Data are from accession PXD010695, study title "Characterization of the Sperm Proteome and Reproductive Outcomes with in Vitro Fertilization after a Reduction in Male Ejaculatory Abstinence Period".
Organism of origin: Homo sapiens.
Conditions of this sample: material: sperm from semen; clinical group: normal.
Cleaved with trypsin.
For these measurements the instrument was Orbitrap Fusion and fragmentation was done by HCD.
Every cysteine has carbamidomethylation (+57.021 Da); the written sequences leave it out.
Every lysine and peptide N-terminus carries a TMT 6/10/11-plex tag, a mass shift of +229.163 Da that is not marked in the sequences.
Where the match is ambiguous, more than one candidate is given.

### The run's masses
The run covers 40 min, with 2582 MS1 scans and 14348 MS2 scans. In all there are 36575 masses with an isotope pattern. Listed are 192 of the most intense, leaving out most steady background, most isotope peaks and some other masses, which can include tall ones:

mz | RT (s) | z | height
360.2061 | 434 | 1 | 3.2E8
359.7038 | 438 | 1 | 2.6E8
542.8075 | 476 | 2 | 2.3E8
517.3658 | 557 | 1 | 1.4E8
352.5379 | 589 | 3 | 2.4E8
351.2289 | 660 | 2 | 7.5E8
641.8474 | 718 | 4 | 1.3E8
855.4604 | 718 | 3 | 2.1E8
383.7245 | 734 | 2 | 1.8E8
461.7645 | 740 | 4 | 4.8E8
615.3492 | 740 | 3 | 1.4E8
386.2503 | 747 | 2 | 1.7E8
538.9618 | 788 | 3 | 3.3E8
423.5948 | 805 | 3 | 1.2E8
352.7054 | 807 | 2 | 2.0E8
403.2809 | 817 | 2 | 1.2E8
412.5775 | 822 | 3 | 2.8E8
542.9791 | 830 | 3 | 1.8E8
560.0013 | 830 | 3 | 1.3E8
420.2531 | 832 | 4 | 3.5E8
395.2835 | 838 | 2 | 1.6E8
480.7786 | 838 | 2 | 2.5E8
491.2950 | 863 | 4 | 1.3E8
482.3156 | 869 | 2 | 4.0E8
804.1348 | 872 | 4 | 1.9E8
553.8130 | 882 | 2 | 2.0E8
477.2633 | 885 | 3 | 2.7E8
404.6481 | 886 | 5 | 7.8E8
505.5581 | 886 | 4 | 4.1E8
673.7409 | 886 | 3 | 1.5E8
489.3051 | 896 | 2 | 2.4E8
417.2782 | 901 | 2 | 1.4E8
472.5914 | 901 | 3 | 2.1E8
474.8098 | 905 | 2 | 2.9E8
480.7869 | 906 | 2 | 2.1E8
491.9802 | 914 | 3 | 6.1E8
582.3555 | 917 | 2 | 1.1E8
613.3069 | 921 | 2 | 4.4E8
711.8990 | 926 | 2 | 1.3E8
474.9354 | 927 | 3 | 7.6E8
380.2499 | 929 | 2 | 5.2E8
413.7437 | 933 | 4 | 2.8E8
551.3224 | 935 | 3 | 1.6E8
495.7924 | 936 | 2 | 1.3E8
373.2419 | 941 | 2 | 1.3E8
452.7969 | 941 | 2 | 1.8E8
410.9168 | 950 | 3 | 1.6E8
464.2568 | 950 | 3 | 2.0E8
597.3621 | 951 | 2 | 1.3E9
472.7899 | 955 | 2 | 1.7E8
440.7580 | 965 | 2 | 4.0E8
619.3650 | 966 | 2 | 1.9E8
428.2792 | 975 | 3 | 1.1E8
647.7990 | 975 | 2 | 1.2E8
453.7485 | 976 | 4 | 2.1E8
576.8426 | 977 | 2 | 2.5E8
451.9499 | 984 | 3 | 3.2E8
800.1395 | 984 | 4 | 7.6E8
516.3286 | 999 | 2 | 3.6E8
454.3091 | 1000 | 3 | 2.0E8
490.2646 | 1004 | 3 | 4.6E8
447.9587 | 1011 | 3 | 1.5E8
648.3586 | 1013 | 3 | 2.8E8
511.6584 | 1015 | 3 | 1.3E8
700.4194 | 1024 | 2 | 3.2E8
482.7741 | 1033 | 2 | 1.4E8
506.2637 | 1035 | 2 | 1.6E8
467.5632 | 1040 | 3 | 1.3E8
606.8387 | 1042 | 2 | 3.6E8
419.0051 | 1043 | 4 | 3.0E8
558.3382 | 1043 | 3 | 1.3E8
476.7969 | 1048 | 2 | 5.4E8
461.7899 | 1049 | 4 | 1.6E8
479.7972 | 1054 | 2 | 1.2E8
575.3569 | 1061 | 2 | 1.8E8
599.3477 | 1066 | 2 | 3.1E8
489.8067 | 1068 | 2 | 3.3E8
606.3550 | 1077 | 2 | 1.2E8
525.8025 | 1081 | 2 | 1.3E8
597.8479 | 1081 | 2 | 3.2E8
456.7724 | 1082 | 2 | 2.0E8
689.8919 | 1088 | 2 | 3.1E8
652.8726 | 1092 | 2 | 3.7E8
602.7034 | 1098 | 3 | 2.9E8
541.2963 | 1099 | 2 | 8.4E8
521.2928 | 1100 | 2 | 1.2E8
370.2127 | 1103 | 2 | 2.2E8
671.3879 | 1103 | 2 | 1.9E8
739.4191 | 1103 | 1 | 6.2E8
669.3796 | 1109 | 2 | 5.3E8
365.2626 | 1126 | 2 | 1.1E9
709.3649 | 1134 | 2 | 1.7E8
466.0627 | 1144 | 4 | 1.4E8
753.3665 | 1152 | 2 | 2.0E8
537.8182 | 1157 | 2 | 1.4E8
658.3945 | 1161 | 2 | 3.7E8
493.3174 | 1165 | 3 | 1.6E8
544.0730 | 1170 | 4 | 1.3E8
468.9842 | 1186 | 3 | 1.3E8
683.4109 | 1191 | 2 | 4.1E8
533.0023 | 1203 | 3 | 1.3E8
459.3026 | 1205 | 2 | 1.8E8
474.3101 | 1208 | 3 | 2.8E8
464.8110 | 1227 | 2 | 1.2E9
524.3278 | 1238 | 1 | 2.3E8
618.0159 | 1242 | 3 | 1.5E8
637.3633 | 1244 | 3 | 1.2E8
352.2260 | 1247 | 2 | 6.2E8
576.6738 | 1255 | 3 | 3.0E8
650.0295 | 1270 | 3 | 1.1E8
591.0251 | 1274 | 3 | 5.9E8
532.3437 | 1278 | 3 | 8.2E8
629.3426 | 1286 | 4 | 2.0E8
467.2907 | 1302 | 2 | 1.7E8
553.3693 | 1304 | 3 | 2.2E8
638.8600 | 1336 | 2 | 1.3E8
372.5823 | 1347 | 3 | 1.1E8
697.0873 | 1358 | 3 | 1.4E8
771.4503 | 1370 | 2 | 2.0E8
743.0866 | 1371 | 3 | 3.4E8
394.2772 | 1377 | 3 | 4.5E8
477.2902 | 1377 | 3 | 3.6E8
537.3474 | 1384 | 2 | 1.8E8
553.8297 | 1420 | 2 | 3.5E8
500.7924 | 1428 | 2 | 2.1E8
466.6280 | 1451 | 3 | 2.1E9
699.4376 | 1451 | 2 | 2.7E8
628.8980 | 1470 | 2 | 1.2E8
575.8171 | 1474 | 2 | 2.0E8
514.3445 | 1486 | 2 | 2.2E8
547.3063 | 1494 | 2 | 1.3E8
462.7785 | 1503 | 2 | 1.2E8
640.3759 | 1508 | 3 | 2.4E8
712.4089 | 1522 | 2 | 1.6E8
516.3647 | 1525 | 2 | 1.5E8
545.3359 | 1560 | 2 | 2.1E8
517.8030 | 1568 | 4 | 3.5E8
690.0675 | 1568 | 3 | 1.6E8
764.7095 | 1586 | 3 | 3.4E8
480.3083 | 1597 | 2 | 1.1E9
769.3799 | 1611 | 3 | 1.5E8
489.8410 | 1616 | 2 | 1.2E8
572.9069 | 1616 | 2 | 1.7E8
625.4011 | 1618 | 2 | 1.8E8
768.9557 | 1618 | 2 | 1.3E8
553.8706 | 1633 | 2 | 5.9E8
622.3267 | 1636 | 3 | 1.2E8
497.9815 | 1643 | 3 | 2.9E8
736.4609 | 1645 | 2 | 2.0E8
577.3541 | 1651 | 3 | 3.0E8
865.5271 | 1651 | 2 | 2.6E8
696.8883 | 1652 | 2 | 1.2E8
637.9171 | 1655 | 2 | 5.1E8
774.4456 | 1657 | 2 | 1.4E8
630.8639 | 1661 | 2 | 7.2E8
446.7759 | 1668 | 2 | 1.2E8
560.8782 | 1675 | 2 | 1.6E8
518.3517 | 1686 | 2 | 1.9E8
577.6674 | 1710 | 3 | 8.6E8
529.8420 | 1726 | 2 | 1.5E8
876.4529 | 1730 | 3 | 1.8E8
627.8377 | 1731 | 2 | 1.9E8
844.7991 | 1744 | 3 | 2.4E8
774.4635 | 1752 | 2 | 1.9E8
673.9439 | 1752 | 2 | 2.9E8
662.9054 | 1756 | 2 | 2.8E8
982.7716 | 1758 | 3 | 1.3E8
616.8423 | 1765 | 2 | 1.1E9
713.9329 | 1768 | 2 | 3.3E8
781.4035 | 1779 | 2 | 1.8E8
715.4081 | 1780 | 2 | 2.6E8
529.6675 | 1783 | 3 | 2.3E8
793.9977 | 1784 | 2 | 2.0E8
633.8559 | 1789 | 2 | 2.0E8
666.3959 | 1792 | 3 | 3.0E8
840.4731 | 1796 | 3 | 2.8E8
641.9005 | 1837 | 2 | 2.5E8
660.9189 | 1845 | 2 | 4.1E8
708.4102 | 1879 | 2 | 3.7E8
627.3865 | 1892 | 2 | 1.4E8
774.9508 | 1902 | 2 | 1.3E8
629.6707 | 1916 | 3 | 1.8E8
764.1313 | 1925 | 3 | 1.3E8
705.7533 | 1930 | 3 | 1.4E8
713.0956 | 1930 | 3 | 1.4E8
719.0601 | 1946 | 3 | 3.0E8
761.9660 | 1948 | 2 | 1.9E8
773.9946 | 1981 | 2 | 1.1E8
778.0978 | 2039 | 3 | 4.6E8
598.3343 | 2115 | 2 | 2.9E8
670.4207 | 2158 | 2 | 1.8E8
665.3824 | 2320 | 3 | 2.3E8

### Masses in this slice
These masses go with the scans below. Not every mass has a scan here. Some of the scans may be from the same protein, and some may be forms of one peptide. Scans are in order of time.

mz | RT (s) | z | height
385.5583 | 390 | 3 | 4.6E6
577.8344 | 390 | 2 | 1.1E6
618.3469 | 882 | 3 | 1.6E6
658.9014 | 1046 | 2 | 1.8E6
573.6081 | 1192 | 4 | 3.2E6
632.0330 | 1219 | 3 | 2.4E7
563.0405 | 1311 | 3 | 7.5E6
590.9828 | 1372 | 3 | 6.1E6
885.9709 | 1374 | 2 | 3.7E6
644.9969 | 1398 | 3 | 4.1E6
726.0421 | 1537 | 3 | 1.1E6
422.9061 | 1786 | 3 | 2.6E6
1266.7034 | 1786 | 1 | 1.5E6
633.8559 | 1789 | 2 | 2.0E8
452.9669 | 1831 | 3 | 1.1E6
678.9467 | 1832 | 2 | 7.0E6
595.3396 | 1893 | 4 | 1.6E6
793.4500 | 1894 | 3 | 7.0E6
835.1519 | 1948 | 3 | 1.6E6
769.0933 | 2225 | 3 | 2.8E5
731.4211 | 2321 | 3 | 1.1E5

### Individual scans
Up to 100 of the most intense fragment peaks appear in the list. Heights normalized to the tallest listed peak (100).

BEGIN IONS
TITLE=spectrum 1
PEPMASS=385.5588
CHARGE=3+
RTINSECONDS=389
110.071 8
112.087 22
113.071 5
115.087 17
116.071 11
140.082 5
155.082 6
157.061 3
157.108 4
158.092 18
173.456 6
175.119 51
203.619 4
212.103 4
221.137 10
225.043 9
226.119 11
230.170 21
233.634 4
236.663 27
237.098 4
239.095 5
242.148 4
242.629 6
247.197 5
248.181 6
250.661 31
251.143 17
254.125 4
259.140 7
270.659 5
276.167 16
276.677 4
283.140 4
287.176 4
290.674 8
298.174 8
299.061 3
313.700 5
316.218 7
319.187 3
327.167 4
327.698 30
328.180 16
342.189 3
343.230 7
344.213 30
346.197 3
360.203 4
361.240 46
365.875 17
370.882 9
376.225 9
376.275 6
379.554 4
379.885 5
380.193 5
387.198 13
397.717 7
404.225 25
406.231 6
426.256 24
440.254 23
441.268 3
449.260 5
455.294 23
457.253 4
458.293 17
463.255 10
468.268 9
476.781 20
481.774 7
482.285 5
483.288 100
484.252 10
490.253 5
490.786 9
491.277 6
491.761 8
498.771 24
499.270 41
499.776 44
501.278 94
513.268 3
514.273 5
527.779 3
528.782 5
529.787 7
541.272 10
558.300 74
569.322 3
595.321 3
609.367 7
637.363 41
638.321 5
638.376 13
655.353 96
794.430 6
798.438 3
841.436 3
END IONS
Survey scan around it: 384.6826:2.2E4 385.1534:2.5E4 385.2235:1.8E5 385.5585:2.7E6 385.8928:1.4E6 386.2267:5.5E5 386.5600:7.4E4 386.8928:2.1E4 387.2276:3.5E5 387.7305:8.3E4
Marked peaks:
immonium R-NH3	112.087
int PG	155.082
y1-H2O	157.108
y1-NH3	158.092
y1	175.119
int PQ	226.119
whole tag	230.170
b2-NH3²⁺	242.148
y4-NH3²⁺	242.629
b2²⁺	250.661
y4²⁺	251.143
y2-NH3	259.140
y2	276.167
int GPQ	283.140
b3-NH3²⁺	290.674
a1	316.218
b4-NH3²⁺	319.187
int PQT	327.167
b4²⁺	327.698
y6²⁺	328.180
b1	344.213
b5²⁺	376.225
p-H2O³⁺	379.554
p-NH3³⁺	379.885
int PGPQ	380.193
y3-NH3	387.198
y7-NH3²⁺	397.717
y3	404.225
y7²⁺	406.231
b6²⁺	440.254
b7-H2O²⁺	481.774
b2-NH3	483.288
y4-NH3	484.252
y4	501.278
y5-NH3	541.272
y5	558.300
b4-NH3	637.363
y6-NH3	638.321
y6	655.353
y7-NH3	794.430
Candidates, best first:
#1 NRPGPQTR	near certain

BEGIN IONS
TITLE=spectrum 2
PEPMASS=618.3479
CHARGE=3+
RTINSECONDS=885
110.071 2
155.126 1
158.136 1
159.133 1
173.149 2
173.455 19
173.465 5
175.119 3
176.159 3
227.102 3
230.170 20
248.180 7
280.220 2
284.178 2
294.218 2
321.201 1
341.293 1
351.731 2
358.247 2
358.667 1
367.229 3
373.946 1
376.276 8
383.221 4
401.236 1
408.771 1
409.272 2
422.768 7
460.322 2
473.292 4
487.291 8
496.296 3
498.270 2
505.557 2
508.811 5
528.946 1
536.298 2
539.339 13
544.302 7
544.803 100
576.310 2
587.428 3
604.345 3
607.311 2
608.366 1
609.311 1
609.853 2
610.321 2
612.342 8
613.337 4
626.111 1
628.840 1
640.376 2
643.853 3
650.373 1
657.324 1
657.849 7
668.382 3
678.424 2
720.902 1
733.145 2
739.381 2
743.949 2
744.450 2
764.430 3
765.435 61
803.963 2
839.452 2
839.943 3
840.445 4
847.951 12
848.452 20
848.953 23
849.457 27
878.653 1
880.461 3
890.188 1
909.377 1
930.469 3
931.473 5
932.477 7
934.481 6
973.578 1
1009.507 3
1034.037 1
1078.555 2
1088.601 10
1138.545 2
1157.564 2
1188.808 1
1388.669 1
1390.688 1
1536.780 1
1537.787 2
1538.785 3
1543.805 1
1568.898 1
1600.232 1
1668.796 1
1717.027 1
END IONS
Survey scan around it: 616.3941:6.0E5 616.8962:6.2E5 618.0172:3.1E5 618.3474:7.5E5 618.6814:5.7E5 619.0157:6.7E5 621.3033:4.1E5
Marked peaks:
int PE	227.102
whole tag	230.170
b1²⁺	294.218
b2²⁺	358.247
y1	376.276
y4²⁺	383.221
b3²⁺	422.768
b4²⁺	487.291
y2	539.339
b5²⁺	544.803
b1	587.428
p-H2O³⁺	612.342
y3-H2O	650.373
b7²⁺	657.849
y3	668.382
b8²⁺	739.381
y4	765.435
y5	880.461
b4	973.578
y6	1009.507
b5	1088.601
y7	1138.545
Candidates, best first:
#1 KQEEDPEYK	near certain

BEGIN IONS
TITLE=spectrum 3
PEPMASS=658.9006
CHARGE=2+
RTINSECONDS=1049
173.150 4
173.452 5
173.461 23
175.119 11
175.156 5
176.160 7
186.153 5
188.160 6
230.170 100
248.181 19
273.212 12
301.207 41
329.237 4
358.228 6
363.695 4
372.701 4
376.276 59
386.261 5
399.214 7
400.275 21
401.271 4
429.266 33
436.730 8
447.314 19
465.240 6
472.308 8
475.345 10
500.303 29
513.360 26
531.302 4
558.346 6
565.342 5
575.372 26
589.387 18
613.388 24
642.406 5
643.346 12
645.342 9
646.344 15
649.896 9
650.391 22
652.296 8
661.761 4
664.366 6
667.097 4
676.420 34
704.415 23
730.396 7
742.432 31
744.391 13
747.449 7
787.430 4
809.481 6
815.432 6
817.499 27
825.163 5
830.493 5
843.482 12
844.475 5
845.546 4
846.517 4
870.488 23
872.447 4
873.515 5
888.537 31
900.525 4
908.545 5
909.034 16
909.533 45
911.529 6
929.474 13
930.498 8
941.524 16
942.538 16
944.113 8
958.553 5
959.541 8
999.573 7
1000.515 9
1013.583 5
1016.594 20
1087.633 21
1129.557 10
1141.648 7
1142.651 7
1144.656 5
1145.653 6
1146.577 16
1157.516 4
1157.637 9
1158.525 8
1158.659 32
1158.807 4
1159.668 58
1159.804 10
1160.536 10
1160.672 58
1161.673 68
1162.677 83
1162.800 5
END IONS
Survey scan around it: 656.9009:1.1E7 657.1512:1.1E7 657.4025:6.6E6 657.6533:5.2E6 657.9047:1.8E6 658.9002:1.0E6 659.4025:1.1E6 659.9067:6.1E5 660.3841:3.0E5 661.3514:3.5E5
Marked peaks:
whole tag	230.170
a1	273.212
b1	301.207
y1	376.276
a2	401.271
b2	429.266
y2	447.314
a3	472.308
b3	500.303
y3-NH3	558.346
y3	575.372
b4	613.388
p-H2O²⁺	649.896
p-NH3²⁺	650.391
y4	704.415
b5	742.432
y5	817.499
b6	870.488
y6	888.537
b7	941.524
y7-NH3	999.573
y7	1016.594
Candidates, best first:
#1 AQALEQAK	near certain

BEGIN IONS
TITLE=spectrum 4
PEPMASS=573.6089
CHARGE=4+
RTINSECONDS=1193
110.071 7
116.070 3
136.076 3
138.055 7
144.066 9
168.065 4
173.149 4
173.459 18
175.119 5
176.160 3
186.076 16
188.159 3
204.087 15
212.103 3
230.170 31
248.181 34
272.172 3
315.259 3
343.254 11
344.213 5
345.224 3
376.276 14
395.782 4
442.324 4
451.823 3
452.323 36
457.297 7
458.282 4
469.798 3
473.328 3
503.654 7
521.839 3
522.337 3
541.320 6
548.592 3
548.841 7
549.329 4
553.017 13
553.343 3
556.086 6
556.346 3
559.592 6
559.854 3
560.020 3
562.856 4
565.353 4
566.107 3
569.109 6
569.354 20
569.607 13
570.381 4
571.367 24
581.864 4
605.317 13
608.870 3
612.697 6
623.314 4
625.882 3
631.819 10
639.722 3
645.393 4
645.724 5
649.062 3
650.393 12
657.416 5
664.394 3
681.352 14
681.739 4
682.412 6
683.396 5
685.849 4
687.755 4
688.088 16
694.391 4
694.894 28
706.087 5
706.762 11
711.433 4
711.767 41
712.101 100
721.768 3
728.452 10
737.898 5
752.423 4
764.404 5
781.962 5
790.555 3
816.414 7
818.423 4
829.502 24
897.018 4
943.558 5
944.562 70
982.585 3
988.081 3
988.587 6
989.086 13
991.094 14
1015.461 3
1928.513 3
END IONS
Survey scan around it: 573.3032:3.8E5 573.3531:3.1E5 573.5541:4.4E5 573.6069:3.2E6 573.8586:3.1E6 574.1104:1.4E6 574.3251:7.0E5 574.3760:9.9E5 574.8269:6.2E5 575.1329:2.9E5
Marked peaks:
whole tag	230.170
a1	315.259
b1	343.254
y1	376.276
y3²⁺	395.782
y4²⁺	452.323
b5²⁺	521.839
b5²⁺+i	522.337
b6-H2O²⁺	556.346
b6²⁺	565.353
p-H2O⁴⁺	569.109
p-NH3⁴⁺	569.354
p-NH3⁴⁺+i	569.607
b3	571.367
y7²⁺	581.864
b7²⁺	608.870
y11³⁺	612.697
y12³⁺	650.393
b9²⁺	694.894
y3	790.555
Candidates, best first:
#1 LLDKNSSGDIGKK	near certain

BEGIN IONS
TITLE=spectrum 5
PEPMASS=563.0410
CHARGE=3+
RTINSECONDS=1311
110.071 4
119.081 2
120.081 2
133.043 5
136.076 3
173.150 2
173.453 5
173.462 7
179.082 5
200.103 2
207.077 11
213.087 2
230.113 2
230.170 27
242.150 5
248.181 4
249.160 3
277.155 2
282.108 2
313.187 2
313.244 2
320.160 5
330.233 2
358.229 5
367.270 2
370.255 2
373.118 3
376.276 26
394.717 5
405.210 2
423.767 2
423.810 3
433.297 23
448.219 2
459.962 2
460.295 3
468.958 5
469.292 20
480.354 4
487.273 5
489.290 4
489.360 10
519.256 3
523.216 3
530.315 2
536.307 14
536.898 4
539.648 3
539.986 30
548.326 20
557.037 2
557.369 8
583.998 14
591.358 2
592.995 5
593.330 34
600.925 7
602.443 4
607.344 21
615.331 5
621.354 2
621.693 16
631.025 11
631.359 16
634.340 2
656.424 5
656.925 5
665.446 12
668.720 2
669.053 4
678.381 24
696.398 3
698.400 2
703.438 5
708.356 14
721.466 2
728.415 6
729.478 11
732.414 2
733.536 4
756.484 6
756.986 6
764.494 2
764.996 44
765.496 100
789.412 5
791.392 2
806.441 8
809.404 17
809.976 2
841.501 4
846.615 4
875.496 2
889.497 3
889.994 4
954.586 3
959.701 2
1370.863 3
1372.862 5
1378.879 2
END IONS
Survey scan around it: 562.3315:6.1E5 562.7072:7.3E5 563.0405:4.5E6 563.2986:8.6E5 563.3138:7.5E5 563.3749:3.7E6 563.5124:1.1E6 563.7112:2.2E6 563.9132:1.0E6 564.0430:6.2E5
Marked peaks:
whole tag	230.170
a1	330.233
b1	358.229
y2²⁺	367.270
y1	376.276
y3²⁺	423.810
y4²⁺	480.354
b2	487.273
y5²⁺	536.898
p-H2O³⁺	557.037
p-NH3³⁺	557.369
y6²⁺	600.925
b3	615.331
b7²⁺	656.424
b7²⁺+i	656.925
y7²⁺	665.446
b4	728.415
y2	733.536
b5	841.501
y3	846.615
b6	954.586
y4	959.701
Candidates, best first:
#1 QEQLLLKK	very likely

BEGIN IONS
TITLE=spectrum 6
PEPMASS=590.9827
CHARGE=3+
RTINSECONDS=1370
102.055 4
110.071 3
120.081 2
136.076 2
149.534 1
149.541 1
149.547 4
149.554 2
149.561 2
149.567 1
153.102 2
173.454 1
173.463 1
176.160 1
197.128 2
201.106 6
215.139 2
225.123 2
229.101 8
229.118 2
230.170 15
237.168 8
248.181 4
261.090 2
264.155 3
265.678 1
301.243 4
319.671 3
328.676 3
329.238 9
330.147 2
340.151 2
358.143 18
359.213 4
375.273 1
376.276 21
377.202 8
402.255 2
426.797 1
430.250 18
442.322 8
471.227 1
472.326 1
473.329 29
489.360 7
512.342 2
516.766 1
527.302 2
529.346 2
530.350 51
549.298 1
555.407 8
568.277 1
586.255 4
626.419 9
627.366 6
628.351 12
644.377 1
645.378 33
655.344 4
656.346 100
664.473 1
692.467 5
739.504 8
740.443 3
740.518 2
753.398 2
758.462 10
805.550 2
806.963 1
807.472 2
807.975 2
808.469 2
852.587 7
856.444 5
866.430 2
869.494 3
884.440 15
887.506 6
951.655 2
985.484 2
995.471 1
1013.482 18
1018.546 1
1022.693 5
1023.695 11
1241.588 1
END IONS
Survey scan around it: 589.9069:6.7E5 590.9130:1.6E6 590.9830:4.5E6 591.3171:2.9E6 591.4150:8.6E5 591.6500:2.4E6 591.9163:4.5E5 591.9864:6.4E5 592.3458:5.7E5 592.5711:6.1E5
Marked peaks:
immonium E	102.055
int PM-CO	201.106
int PM	229.101
int LD	229.118
whole tag	230.170
y2²⁺	237.168
int ME	261.090
y3²⁺	265.678
int EPM	358.143
b1	359.213
y1	376.276
a2	402.255
b2	430.250
int PMEL	471.227
y2	473.329
y3-H2O	512.342
b3	527.302
y3	530.350
y8-H2O²⁺	549.298
int PMELD	586.255
y4-H2O	627.366
y4-NH3	628.351
y4	645.378
b4	656.346
b5	753.398
y5	758.462
a6	856.444
b6-H2O	866.430
y6-H2O	869.494
b6	884.440
y6	887.506
a7	985.484
b7-H2O	995.471
b7	1013.482
y7	1018.546
b9	1241.588
Candidates, best first:
#1 EAPEPMELDGPK	near certain

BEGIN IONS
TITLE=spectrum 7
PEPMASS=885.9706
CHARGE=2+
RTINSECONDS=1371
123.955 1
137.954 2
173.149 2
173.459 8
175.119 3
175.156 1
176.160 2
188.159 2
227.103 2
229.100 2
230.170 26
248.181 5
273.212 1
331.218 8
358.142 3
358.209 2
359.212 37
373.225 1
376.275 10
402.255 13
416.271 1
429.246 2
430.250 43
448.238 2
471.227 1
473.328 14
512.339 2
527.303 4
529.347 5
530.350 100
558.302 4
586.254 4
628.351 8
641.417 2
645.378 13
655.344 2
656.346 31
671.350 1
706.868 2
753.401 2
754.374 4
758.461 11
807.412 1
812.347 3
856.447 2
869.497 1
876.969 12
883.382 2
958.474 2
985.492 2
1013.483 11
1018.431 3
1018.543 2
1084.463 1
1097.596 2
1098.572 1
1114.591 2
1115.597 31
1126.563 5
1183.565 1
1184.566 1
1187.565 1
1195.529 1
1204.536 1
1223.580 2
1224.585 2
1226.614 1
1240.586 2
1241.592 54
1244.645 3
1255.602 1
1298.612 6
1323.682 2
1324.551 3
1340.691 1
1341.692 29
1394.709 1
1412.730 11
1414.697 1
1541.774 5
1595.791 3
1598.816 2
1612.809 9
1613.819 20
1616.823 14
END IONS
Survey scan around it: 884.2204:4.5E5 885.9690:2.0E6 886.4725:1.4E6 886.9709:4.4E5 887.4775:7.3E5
The same neutral mass as scan 6, at another charge and at about the same time. Recurring here: that scan's b7, b9, y1, y2, y3, y4, y5 and y7.
Marked peaks:
int PE	227.103
int PM	229.100
whole tag	230.170
a1	331.218
int EPM	358.142
b1	359.212
y1	376.275
a2	402.255
b2	430.250
int PMEL	471.227
y2	473.328
y3-H2O	512.339
b3	527.303
y3	530.350
y8²⁺	558.302
int PMELD	586.254
y4-NH3	628.351
y4	645.378
b4	656.346
y10²⁺	671.350
y11²⁺	706.868
b5	753.401
y5	758.461
y6-H2O	869.497
p-H2O²⁺	876.969
a7	985.492
b7	1013.483
y7	1018.543
y8-H2O	1097.596
y8-NH3	1098.572
y8	1115.597
b8	1126.563
b9-H2O	1223.580
b9-H2O+i	1224.585
b9	1241.592
y9	1244.645
b10	1298.612
y10-H2O	1323.682
y10	1341.692
y11-H2O	1394.709
y11	1412.730
Candidates, best first:
#1 EAPEPMELDGPK	near certain

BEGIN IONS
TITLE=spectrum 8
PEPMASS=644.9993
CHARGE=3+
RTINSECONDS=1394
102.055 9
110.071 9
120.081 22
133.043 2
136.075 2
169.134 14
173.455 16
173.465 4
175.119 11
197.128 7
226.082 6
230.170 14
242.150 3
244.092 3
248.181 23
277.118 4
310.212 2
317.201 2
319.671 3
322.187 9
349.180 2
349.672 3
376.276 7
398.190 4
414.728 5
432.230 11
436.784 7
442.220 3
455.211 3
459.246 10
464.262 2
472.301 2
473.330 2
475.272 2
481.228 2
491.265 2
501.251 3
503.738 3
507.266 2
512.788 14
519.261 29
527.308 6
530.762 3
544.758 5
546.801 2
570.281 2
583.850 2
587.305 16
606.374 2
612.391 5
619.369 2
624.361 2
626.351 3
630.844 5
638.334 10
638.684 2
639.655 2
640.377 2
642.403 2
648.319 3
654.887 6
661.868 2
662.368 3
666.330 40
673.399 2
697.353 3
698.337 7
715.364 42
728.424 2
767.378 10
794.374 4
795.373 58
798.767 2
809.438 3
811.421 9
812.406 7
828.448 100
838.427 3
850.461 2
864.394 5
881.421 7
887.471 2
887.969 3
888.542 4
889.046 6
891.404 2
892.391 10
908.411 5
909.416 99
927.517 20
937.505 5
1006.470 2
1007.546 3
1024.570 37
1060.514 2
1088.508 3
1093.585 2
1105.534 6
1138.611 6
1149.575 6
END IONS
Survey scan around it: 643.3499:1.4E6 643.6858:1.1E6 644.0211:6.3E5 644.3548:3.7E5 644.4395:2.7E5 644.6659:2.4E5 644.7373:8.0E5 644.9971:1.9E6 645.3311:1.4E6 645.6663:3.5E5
Marked peaks:
immonium E	102.055
immonium H	110.071
immonium F	120.081
int PV-CO	169.134
y1	175.119
int PV	197.128
int EN-H2O	226.082
whole tag	230.170
int LQ	242.150
int EN	244.092
int FE	277.118
int PVL	310.212
b1	317.201
y2	322.187
y5-NH3²⁺	349.672
y6²⁺	414.728
b2	432.230
y3-NH3	442.220
y3	459.246
y7²⁺	464.262
a3	491.265
b3-H2O	501.251
int LQQH	507.266
y8²⁺	512.788
b3	519.261
y4-NH3	570.281
y4	587.305
a4	638.334
b4-H2O	648.319
b4	666.330
y5-NH3	698.337
y5	715.364
a5	767.378
b5	795.373
y6-NH3	811.421
y6	828.448
a6	881.421
b6-H2O	891.404
b6-NH3	892.391
b6	909.416
y7	927.517
b7	1006.470
y8-NH3	1007.546
y8	1024.570
b8-NH3	1088.508
b8	1105.534
y9	1138.611
Candidates, best first:
#1 SDSFENPVLQQHFR	near certain

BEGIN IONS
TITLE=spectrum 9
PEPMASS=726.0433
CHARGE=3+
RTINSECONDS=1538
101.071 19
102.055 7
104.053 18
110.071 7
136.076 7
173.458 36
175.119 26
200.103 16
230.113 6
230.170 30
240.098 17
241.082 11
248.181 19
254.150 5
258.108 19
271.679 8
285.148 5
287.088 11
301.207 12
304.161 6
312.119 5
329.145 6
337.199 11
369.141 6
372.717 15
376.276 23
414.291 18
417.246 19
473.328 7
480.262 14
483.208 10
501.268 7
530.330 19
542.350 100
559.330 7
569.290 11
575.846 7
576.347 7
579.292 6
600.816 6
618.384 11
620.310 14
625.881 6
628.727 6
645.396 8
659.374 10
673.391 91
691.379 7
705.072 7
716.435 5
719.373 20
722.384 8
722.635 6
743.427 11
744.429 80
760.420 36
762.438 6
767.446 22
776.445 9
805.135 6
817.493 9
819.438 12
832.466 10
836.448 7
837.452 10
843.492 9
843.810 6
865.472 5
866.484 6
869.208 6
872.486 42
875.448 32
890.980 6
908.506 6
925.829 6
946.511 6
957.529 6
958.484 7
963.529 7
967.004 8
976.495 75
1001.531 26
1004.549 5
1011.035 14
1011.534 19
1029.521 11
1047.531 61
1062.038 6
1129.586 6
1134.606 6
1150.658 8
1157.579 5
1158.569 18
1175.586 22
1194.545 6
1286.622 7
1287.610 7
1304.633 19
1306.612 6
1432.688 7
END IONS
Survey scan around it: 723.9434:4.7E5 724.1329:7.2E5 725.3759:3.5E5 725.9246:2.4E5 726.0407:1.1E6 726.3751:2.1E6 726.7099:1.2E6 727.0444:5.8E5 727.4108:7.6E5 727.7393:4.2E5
Marked peaks:
immonium Q	101.071
immonium E	102.055
immonium M	104.053
y1	175.119
int AQ	200.103
int QE-CO	230.113
whole tag	230.170
int QE-H2O	240.098
int QE	258.108
b1	301.207
y2	304.161
int AQE	329.145
b2	414.291
y3	417.246
y4	530.330
b3	542.350
y10-H2O²⁺	579.292
a4	645.396
y5	659.374
b4	673.391
a5	716.435
b5	744.429
y6	760.420
b6	872.486
y7	875.448
y8-H2O	958.484
y8	976.495
b7	1001.531
y9-H2O	1029.521
y9	1047.531
b8	1129.586
y10-H2O	1157.579
y10-NH3	1158.569
y10	1175.586
y11-H2O	1286.622
y11-NH3	1287.610
y11	1304.633
y12	1432.688
Candidates, best first:
#1 AIQMAQEQATDTEILER	near certain

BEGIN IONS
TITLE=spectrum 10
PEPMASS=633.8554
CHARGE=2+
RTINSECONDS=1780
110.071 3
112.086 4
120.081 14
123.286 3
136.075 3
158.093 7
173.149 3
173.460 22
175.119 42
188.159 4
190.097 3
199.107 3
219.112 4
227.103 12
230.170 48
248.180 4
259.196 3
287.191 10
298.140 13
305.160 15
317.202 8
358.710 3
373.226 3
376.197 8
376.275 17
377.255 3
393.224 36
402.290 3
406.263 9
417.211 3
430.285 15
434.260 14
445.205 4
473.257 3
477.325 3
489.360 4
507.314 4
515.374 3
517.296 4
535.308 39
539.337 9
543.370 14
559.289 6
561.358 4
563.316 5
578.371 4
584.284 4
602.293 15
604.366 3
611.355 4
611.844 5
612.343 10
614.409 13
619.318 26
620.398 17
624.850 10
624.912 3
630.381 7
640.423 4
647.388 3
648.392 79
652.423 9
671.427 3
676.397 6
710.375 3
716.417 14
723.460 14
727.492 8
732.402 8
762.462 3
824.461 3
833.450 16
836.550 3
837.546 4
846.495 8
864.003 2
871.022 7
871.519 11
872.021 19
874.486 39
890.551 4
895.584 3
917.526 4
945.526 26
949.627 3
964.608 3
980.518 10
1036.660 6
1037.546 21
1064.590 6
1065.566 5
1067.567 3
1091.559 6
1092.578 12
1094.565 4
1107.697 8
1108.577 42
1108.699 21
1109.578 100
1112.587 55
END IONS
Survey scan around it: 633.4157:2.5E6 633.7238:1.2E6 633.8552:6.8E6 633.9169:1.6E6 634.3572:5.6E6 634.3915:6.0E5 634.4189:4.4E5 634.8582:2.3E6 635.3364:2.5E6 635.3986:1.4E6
Marked peaks:
immonium R-NH3	112.086
immonium F	120.081
y1-NH3	158.093
y1	175.119
whole tag	230.170
a1	259.196
b1	287.191
int PEA	298.140
y2-NH3	305.160
y3-NH3	376.197
y3	393.224
a2	406.263
b2	434.260
int PEAF	445.205
a3	507.314
b3-H2O	517.296
b3	535.308
y5-NH3	602.293
y5	619.318
a4	620.398
p-H2O²⁺	624.850
b4-H2O	630.381
b4	648.392
y6	732.402
y7	833.450
a6	846.495
b6	874.486
a7	917.526
b7	945.526
y8	980.518
Candidates, best first:
#1 GFTIPEAFR	near certain

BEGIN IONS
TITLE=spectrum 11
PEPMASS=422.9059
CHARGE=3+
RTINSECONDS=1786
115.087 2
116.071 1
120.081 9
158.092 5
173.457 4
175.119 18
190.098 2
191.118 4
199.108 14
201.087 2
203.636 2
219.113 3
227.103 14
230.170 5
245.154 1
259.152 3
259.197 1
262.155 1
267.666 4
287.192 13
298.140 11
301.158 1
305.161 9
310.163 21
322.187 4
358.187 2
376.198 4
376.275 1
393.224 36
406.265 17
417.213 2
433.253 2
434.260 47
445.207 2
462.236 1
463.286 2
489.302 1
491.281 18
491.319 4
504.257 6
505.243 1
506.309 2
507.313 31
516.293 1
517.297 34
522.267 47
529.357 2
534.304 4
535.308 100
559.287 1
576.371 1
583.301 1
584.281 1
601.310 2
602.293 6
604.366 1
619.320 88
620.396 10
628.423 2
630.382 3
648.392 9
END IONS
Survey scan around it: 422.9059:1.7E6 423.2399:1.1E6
The same neutral mass as scan 10, in a different charge state and at about the same time. The peaks in common include scan 10's b1, b2, b3, b4, y1, y3 and y5.
Marked peaks:
immonium F	120.081
y1-NH3	158.092
y1	175.119
int AF-CO	191.118
int PE-CO	199.108
int EA	201.087
int AF	219.113
int PE	227.103
whole tag	230.170
a1	259.197
b1	287.192
int PEA	298.140
y5-H2O²⁺	301.158
y2-NH3	305.161
y5²⁺	310.163
y2	322.187
y3-NH3	376.198
y3	393.224
a2	406.265
b2	434.260
int PEAF	445.207
y4-H2O	504.257
y4-NH3	505.243
a3	507.313
b3-H2O	517.297
y4	522.267
b3	535.308
y5-H2O	601.310
y5-NH3	602.293
y5	619.320
a4	620.396
b4-H2O	630.382
b4	648.392
Candidates, best first:
#1 GFTIPEAFR	near certain

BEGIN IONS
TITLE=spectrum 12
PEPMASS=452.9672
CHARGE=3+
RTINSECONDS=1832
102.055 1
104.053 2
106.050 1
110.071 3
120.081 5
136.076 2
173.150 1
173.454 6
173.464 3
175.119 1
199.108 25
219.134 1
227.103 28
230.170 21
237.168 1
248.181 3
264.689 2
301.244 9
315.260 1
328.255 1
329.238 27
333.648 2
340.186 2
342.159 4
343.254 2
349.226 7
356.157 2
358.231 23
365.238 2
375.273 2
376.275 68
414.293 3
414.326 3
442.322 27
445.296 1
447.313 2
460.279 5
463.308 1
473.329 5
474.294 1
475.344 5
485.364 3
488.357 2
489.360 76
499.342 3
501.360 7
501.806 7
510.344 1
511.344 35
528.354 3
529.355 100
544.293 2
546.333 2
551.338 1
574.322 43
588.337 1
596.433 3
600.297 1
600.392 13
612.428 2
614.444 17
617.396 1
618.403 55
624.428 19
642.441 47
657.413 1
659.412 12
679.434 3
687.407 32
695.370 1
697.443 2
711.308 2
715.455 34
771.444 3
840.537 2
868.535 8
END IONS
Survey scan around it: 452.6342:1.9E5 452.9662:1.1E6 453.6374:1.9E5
Marked peaks:
immonium E	102.055
int PE-CO	199.108
int PE	227.103
whole tag	230.170
a1	301.244
b1	329.238
int LPE	340.186
y4-H2O²⁺	349.226
y4²⁺	358.231
y1	376.275
a2	414.326
b2	442.322
y2	489.360
a3	501.360
b3-H2O	511.344
b3	529.355
y3-H2O	600.392
a4	614.444
y3	618.403
b4-H2O	624.428
b4	642.441
y4-H2O	697.443
y4	715.455
a6	840.537
b6	868.535
Candidates, best first:
#1 VISLPELK	near certain

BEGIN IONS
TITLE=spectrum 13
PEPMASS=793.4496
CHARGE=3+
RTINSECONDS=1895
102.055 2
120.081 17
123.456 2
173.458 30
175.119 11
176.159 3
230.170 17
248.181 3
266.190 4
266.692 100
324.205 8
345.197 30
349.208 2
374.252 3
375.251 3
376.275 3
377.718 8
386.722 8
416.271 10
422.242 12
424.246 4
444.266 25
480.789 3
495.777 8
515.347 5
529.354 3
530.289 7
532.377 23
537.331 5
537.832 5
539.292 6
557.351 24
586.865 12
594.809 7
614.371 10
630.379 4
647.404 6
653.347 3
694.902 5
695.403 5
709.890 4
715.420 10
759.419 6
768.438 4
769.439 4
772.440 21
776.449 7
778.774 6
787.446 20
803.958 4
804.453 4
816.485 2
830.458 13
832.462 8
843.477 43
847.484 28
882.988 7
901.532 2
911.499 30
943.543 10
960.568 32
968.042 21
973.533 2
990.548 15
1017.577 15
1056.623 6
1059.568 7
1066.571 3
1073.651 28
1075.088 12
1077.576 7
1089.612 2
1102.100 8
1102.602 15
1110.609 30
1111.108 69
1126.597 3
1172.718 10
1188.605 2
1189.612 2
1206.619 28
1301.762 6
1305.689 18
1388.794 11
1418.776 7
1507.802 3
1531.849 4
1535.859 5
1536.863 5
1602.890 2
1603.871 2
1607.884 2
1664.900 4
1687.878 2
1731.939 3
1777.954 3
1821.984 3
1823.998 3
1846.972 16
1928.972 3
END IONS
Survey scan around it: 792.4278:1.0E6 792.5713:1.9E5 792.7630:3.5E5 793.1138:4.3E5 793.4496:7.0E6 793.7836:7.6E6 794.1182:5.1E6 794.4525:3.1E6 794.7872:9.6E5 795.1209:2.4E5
Marked peaks:
immonium E	102.055
immonium F	120.081
y1	175.119
whole tag	230.170
y2²⁺	266.692
y3²⁺	324.205
b1	345.197
a2	416.271
y5²⁺	424.246
b2	444.266
y6²⁺	480.789
y2-NH3	515.347
a3	529.354
y2	532.377
y7²⁺	537.331
y7²⁺+i	537.832
b3	557.351
y8²⁺	586.865
b4	614.371
y3-NH3	630.379
y3	647.404
y10²⁺	694.902
y10²⁺+i	695.403
b5	715.420
y4-NH3	759.419
y11²⁺	768.438
b6	772.440
y4	776.449
p-H2O³⁺	787.446
y12²⁺	803.958
y12²⁺+i	804.453
y5-NH3	830.458
y13²⁺	832.462
b7	843.477
y5	847.484
y14²⁺	882.988
y15²⁺	911.499
y6-NH3	943.543
y6	960.568
y16²⁺	968.042
b8	990.548
y17²⁺	1017.577
y7-NH3	1056.623
b9-H2O	1059.568
y7	1073.651
b9	1077.576
y8	1172.718
b10-H2O	1188.605
b10-H2O+i	1189.612
b10	1206.619
y9	1301.762
b11	1305.689
y10	1388.794
b12	1418.776
b13	1531.849
y11	1535.859
y11+i	1536.863
b14	1602.890
b15	1731.939
y15	1821.984
b16	1846.972
Candidates, best first:
#1 DVLGTGAFSEVILAEDKR	near certain

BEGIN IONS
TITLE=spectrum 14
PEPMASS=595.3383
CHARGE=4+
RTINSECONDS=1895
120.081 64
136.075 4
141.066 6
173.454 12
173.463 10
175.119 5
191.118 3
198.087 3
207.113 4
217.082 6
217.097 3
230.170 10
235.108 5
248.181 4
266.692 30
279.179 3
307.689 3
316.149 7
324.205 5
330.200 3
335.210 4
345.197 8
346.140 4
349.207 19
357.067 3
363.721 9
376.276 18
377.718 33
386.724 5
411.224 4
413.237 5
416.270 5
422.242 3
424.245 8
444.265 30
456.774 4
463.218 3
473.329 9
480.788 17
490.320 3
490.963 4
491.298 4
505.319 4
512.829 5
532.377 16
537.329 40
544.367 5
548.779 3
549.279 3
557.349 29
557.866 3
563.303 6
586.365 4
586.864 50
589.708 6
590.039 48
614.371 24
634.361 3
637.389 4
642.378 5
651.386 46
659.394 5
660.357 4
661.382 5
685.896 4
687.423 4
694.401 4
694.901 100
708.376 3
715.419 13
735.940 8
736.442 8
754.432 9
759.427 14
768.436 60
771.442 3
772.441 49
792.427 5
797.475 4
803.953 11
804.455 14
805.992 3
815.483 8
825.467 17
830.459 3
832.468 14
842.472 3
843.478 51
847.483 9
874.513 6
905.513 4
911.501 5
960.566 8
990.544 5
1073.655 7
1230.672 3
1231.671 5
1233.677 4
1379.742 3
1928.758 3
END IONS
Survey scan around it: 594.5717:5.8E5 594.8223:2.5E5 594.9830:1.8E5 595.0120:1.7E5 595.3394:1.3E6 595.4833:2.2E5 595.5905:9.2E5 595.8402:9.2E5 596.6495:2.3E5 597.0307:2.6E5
The same neutral mass as scan 13, in a different charge state and at about the same time. The peaks in common include that scan's y7, y7²⁺, y8²⁺, y10²⁺, y11²⁺, y12²⁺, y13²⁺ and y15²⁺.
Marked peaks:
immonium F	120.081
y1	175.119
int FS-CO	207.113
int SE	217.082
int FS-H2O	217.097
whole tag	230.170
int FS	235.108
y2²⁺	266.692
int SEV	316.149
y3²⁺	324.205
b1	345.197
a2	416.270
y5²⁺	424.245
b2	444.265
int FSEV	463.218
y6²⁺	480.788
y2	532.377
y7²⁺	537.329
b3	557.349
y8²⁺	586.864
b4	614.371
y9-H2O²⁺	642.378
y9²⁺	651.386
y10-H2O²⁺	685.896
a5	687.423
y10²⁺	694.901
b5	715.419
b6-H2O	754.432
y4-NH3	759.427
y11²⁺	768.436
b6	772.441
y12²⁺	803.953
y12²⁺+i	804.455
a7	815.483
b7-H2O	825.467
y5-NH3	830.459
y13²⁺	832.468
b7	843.478
y5	847.483
y15²⁺	911.501
y6	960.566
b8	990.544
y7	1073.655
Candidates, best first:
#1 DVLGTGAFSEVILAEDKR	near certain

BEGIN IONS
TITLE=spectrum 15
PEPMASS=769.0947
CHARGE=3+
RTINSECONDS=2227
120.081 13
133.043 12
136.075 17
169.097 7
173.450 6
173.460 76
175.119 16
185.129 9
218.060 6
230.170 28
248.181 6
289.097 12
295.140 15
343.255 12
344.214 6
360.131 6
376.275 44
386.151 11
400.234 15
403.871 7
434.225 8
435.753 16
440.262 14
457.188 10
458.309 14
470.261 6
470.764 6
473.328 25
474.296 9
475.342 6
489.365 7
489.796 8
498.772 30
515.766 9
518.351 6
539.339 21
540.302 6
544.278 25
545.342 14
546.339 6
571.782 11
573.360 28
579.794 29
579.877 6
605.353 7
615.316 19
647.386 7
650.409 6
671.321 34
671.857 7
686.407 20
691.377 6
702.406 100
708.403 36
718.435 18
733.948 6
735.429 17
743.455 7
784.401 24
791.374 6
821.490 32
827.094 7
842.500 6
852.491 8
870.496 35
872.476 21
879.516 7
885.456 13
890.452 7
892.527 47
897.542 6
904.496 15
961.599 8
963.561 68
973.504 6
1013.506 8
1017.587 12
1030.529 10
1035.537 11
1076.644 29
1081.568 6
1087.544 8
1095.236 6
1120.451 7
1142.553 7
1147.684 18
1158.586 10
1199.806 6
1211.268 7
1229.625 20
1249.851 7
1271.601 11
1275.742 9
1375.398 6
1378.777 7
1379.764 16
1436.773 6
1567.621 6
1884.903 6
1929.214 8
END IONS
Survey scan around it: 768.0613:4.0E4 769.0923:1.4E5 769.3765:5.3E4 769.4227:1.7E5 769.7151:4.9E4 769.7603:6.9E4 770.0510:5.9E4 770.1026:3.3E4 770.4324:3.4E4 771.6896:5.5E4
Marked peaks:
immonium C(cam)	133.043
immonium Y	136.075
y1	175.119
whole tag	230.170
int ACG	289.097
int ACGA	360.131
int PACG	386.151
int PACGA	457.188
y4	458.309
b2	474.296
y5	545.342
b3	573.360
y6-NH3	691.377
b4	702.406
y6	708.403
y7	821.490
a6	842.500
b6-H2O	852.491
b6	870.496
y8	892.527
y9	963.561
b7	1030.529
y10	1076.644
b8	1087.544
y11	1147.684
b9	1158.586
b10	1229.625
y13	1275.742
Candidates, best first:
#1 MLVEPACGAALAAIYSGLLR	near certain
Apparently also in the isolation window: NPDDITQEECGEFYK [z=3] - y1 376.275, y2 539.339, b4 671.321, y3 686.407, b5 784.401, y5 872.476, b6 885.456, b7 1013.506, b8 1142.553, b9 1271.601

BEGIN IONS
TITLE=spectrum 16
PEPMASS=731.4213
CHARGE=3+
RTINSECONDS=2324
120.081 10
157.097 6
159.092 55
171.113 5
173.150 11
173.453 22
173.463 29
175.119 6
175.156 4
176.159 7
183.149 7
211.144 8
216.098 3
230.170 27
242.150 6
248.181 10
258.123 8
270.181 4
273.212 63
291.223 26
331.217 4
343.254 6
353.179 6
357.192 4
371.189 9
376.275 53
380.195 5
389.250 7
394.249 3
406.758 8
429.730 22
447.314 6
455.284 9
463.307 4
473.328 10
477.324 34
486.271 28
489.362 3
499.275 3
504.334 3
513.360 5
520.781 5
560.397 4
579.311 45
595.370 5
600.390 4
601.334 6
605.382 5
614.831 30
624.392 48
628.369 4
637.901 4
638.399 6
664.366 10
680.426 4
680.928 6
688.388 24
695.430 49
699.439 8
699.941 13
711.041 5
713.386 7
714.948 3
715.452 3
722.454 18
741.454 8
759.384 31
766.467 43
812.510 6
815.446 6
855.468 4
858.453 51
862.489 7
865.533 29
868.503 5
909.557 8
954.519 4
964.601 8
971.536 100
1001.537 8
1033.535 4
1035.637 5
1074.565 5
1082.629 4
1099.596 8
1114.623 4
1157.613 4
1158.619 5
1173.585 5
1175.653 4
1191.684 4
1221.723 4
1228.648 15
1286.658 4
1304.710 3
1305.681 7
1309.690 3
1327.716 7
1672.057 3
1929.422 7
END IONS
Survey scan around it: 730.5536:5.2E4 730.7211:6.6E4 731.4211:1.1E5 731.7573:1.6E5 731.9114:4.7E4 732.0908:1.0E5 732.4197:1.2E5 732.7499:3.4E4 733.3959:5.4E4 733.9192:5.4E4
Marked peaks:
immonium F	120.081
immonium W	159.092
int AV	171.113
int NT	216.098
whole tag	230.170
int VAA	242.150
int WA	258.123
int AVV	270.181
a1	273.212
int WAV	357.192
y1	376.275
y2	477.324
b3-NH3	499.275
y3	624.392
y4	695.430
b5	759.384
y5	766.467
b6	858.453
y6	865.533
y7	964.601
b7	971.536
y8	1035.637
b8	1157.613
b8+i	1158.619
y9	1221.723
b9	1228.648
b10	1327.716
Candidates, best first:
#1 ANTNEVLWAVVAAFTK	near certain

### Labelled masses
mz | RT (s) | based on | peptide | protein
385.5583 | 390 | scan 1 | NRPGPQTR | PRMT5
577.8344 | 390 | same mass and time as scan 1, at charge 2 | NRPGPQTR | PRMT5
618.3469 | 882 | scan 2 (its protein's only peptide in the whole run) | KQEEDPEYK | FAM161A (rests on one peptide)
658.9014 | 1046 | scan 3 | AQALEQAK | SMOC1
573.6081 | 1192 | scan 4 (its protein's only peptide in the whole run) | LLDKNSSGDIGKK | SMOC2 (rests on one peptide)
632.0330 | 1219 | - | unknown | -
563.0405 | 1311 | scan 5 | QEQLLLKK | STAT1
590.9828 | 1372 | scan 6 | EAPEPMELDGPK | STAT1
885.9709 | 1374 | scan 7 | EAPEPMELDGPK | STAT1
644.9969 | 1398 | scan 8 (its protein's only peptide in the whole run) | SDSFENPVLQQHFR | XRCC6 (rests on one peptide)
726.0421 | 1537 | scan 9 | AIQMAQEQATDTEILER | SPAG16
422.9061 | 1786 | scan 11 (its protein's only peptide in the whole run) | GFTIPEAFR | CLIC1 (rests on one peptide)
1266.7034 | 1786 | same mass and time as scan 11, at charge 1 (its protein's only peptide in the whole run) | GFTIPEAFR | CLIC1 (rests on one peptide)
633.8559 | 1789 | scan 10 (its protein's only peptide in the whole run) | GFTIPEAFR | CLIC1 (rests on one peptide)
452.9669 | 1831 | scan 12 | VISLPELK | SMOC1
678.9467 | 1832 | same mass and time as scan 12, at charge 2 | VISLPELK | SMOC1
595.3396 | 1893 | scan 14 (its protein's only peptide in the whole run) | DVLGTGAFSEVILAEDKR | CAMK1 (rests on one peptide)
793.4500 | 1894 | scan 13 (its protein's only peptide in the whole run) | DVLGTGAFSEVILAEDKR | CAMK1 (rests on one peptide)
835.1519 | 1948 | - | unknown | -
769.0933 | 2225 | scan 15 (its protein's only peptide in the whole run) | MLVEPACGAALAAIYSGLLR | SDSL (rests on one peptide)
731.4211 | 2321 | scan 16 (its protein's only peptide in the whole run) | ANTNEVLWAVVAAFTK | GOLPH3 (rests on one peptide)

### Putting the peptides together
- Scans 3 and 12: 2 peptides of SPARC-related modular calcium-binding protein 1 (SMOC1, Q9H4F8). These scans cover residues 100-107 and 415-422 of its 434 residues.
- Scans 5, 6 and 7: 2 peptides of Signal transducer and activator of transcription 1-alpha/beta (STAT1, P42224). These scans cover residues 194-201 and 686-697 of its 750 residues.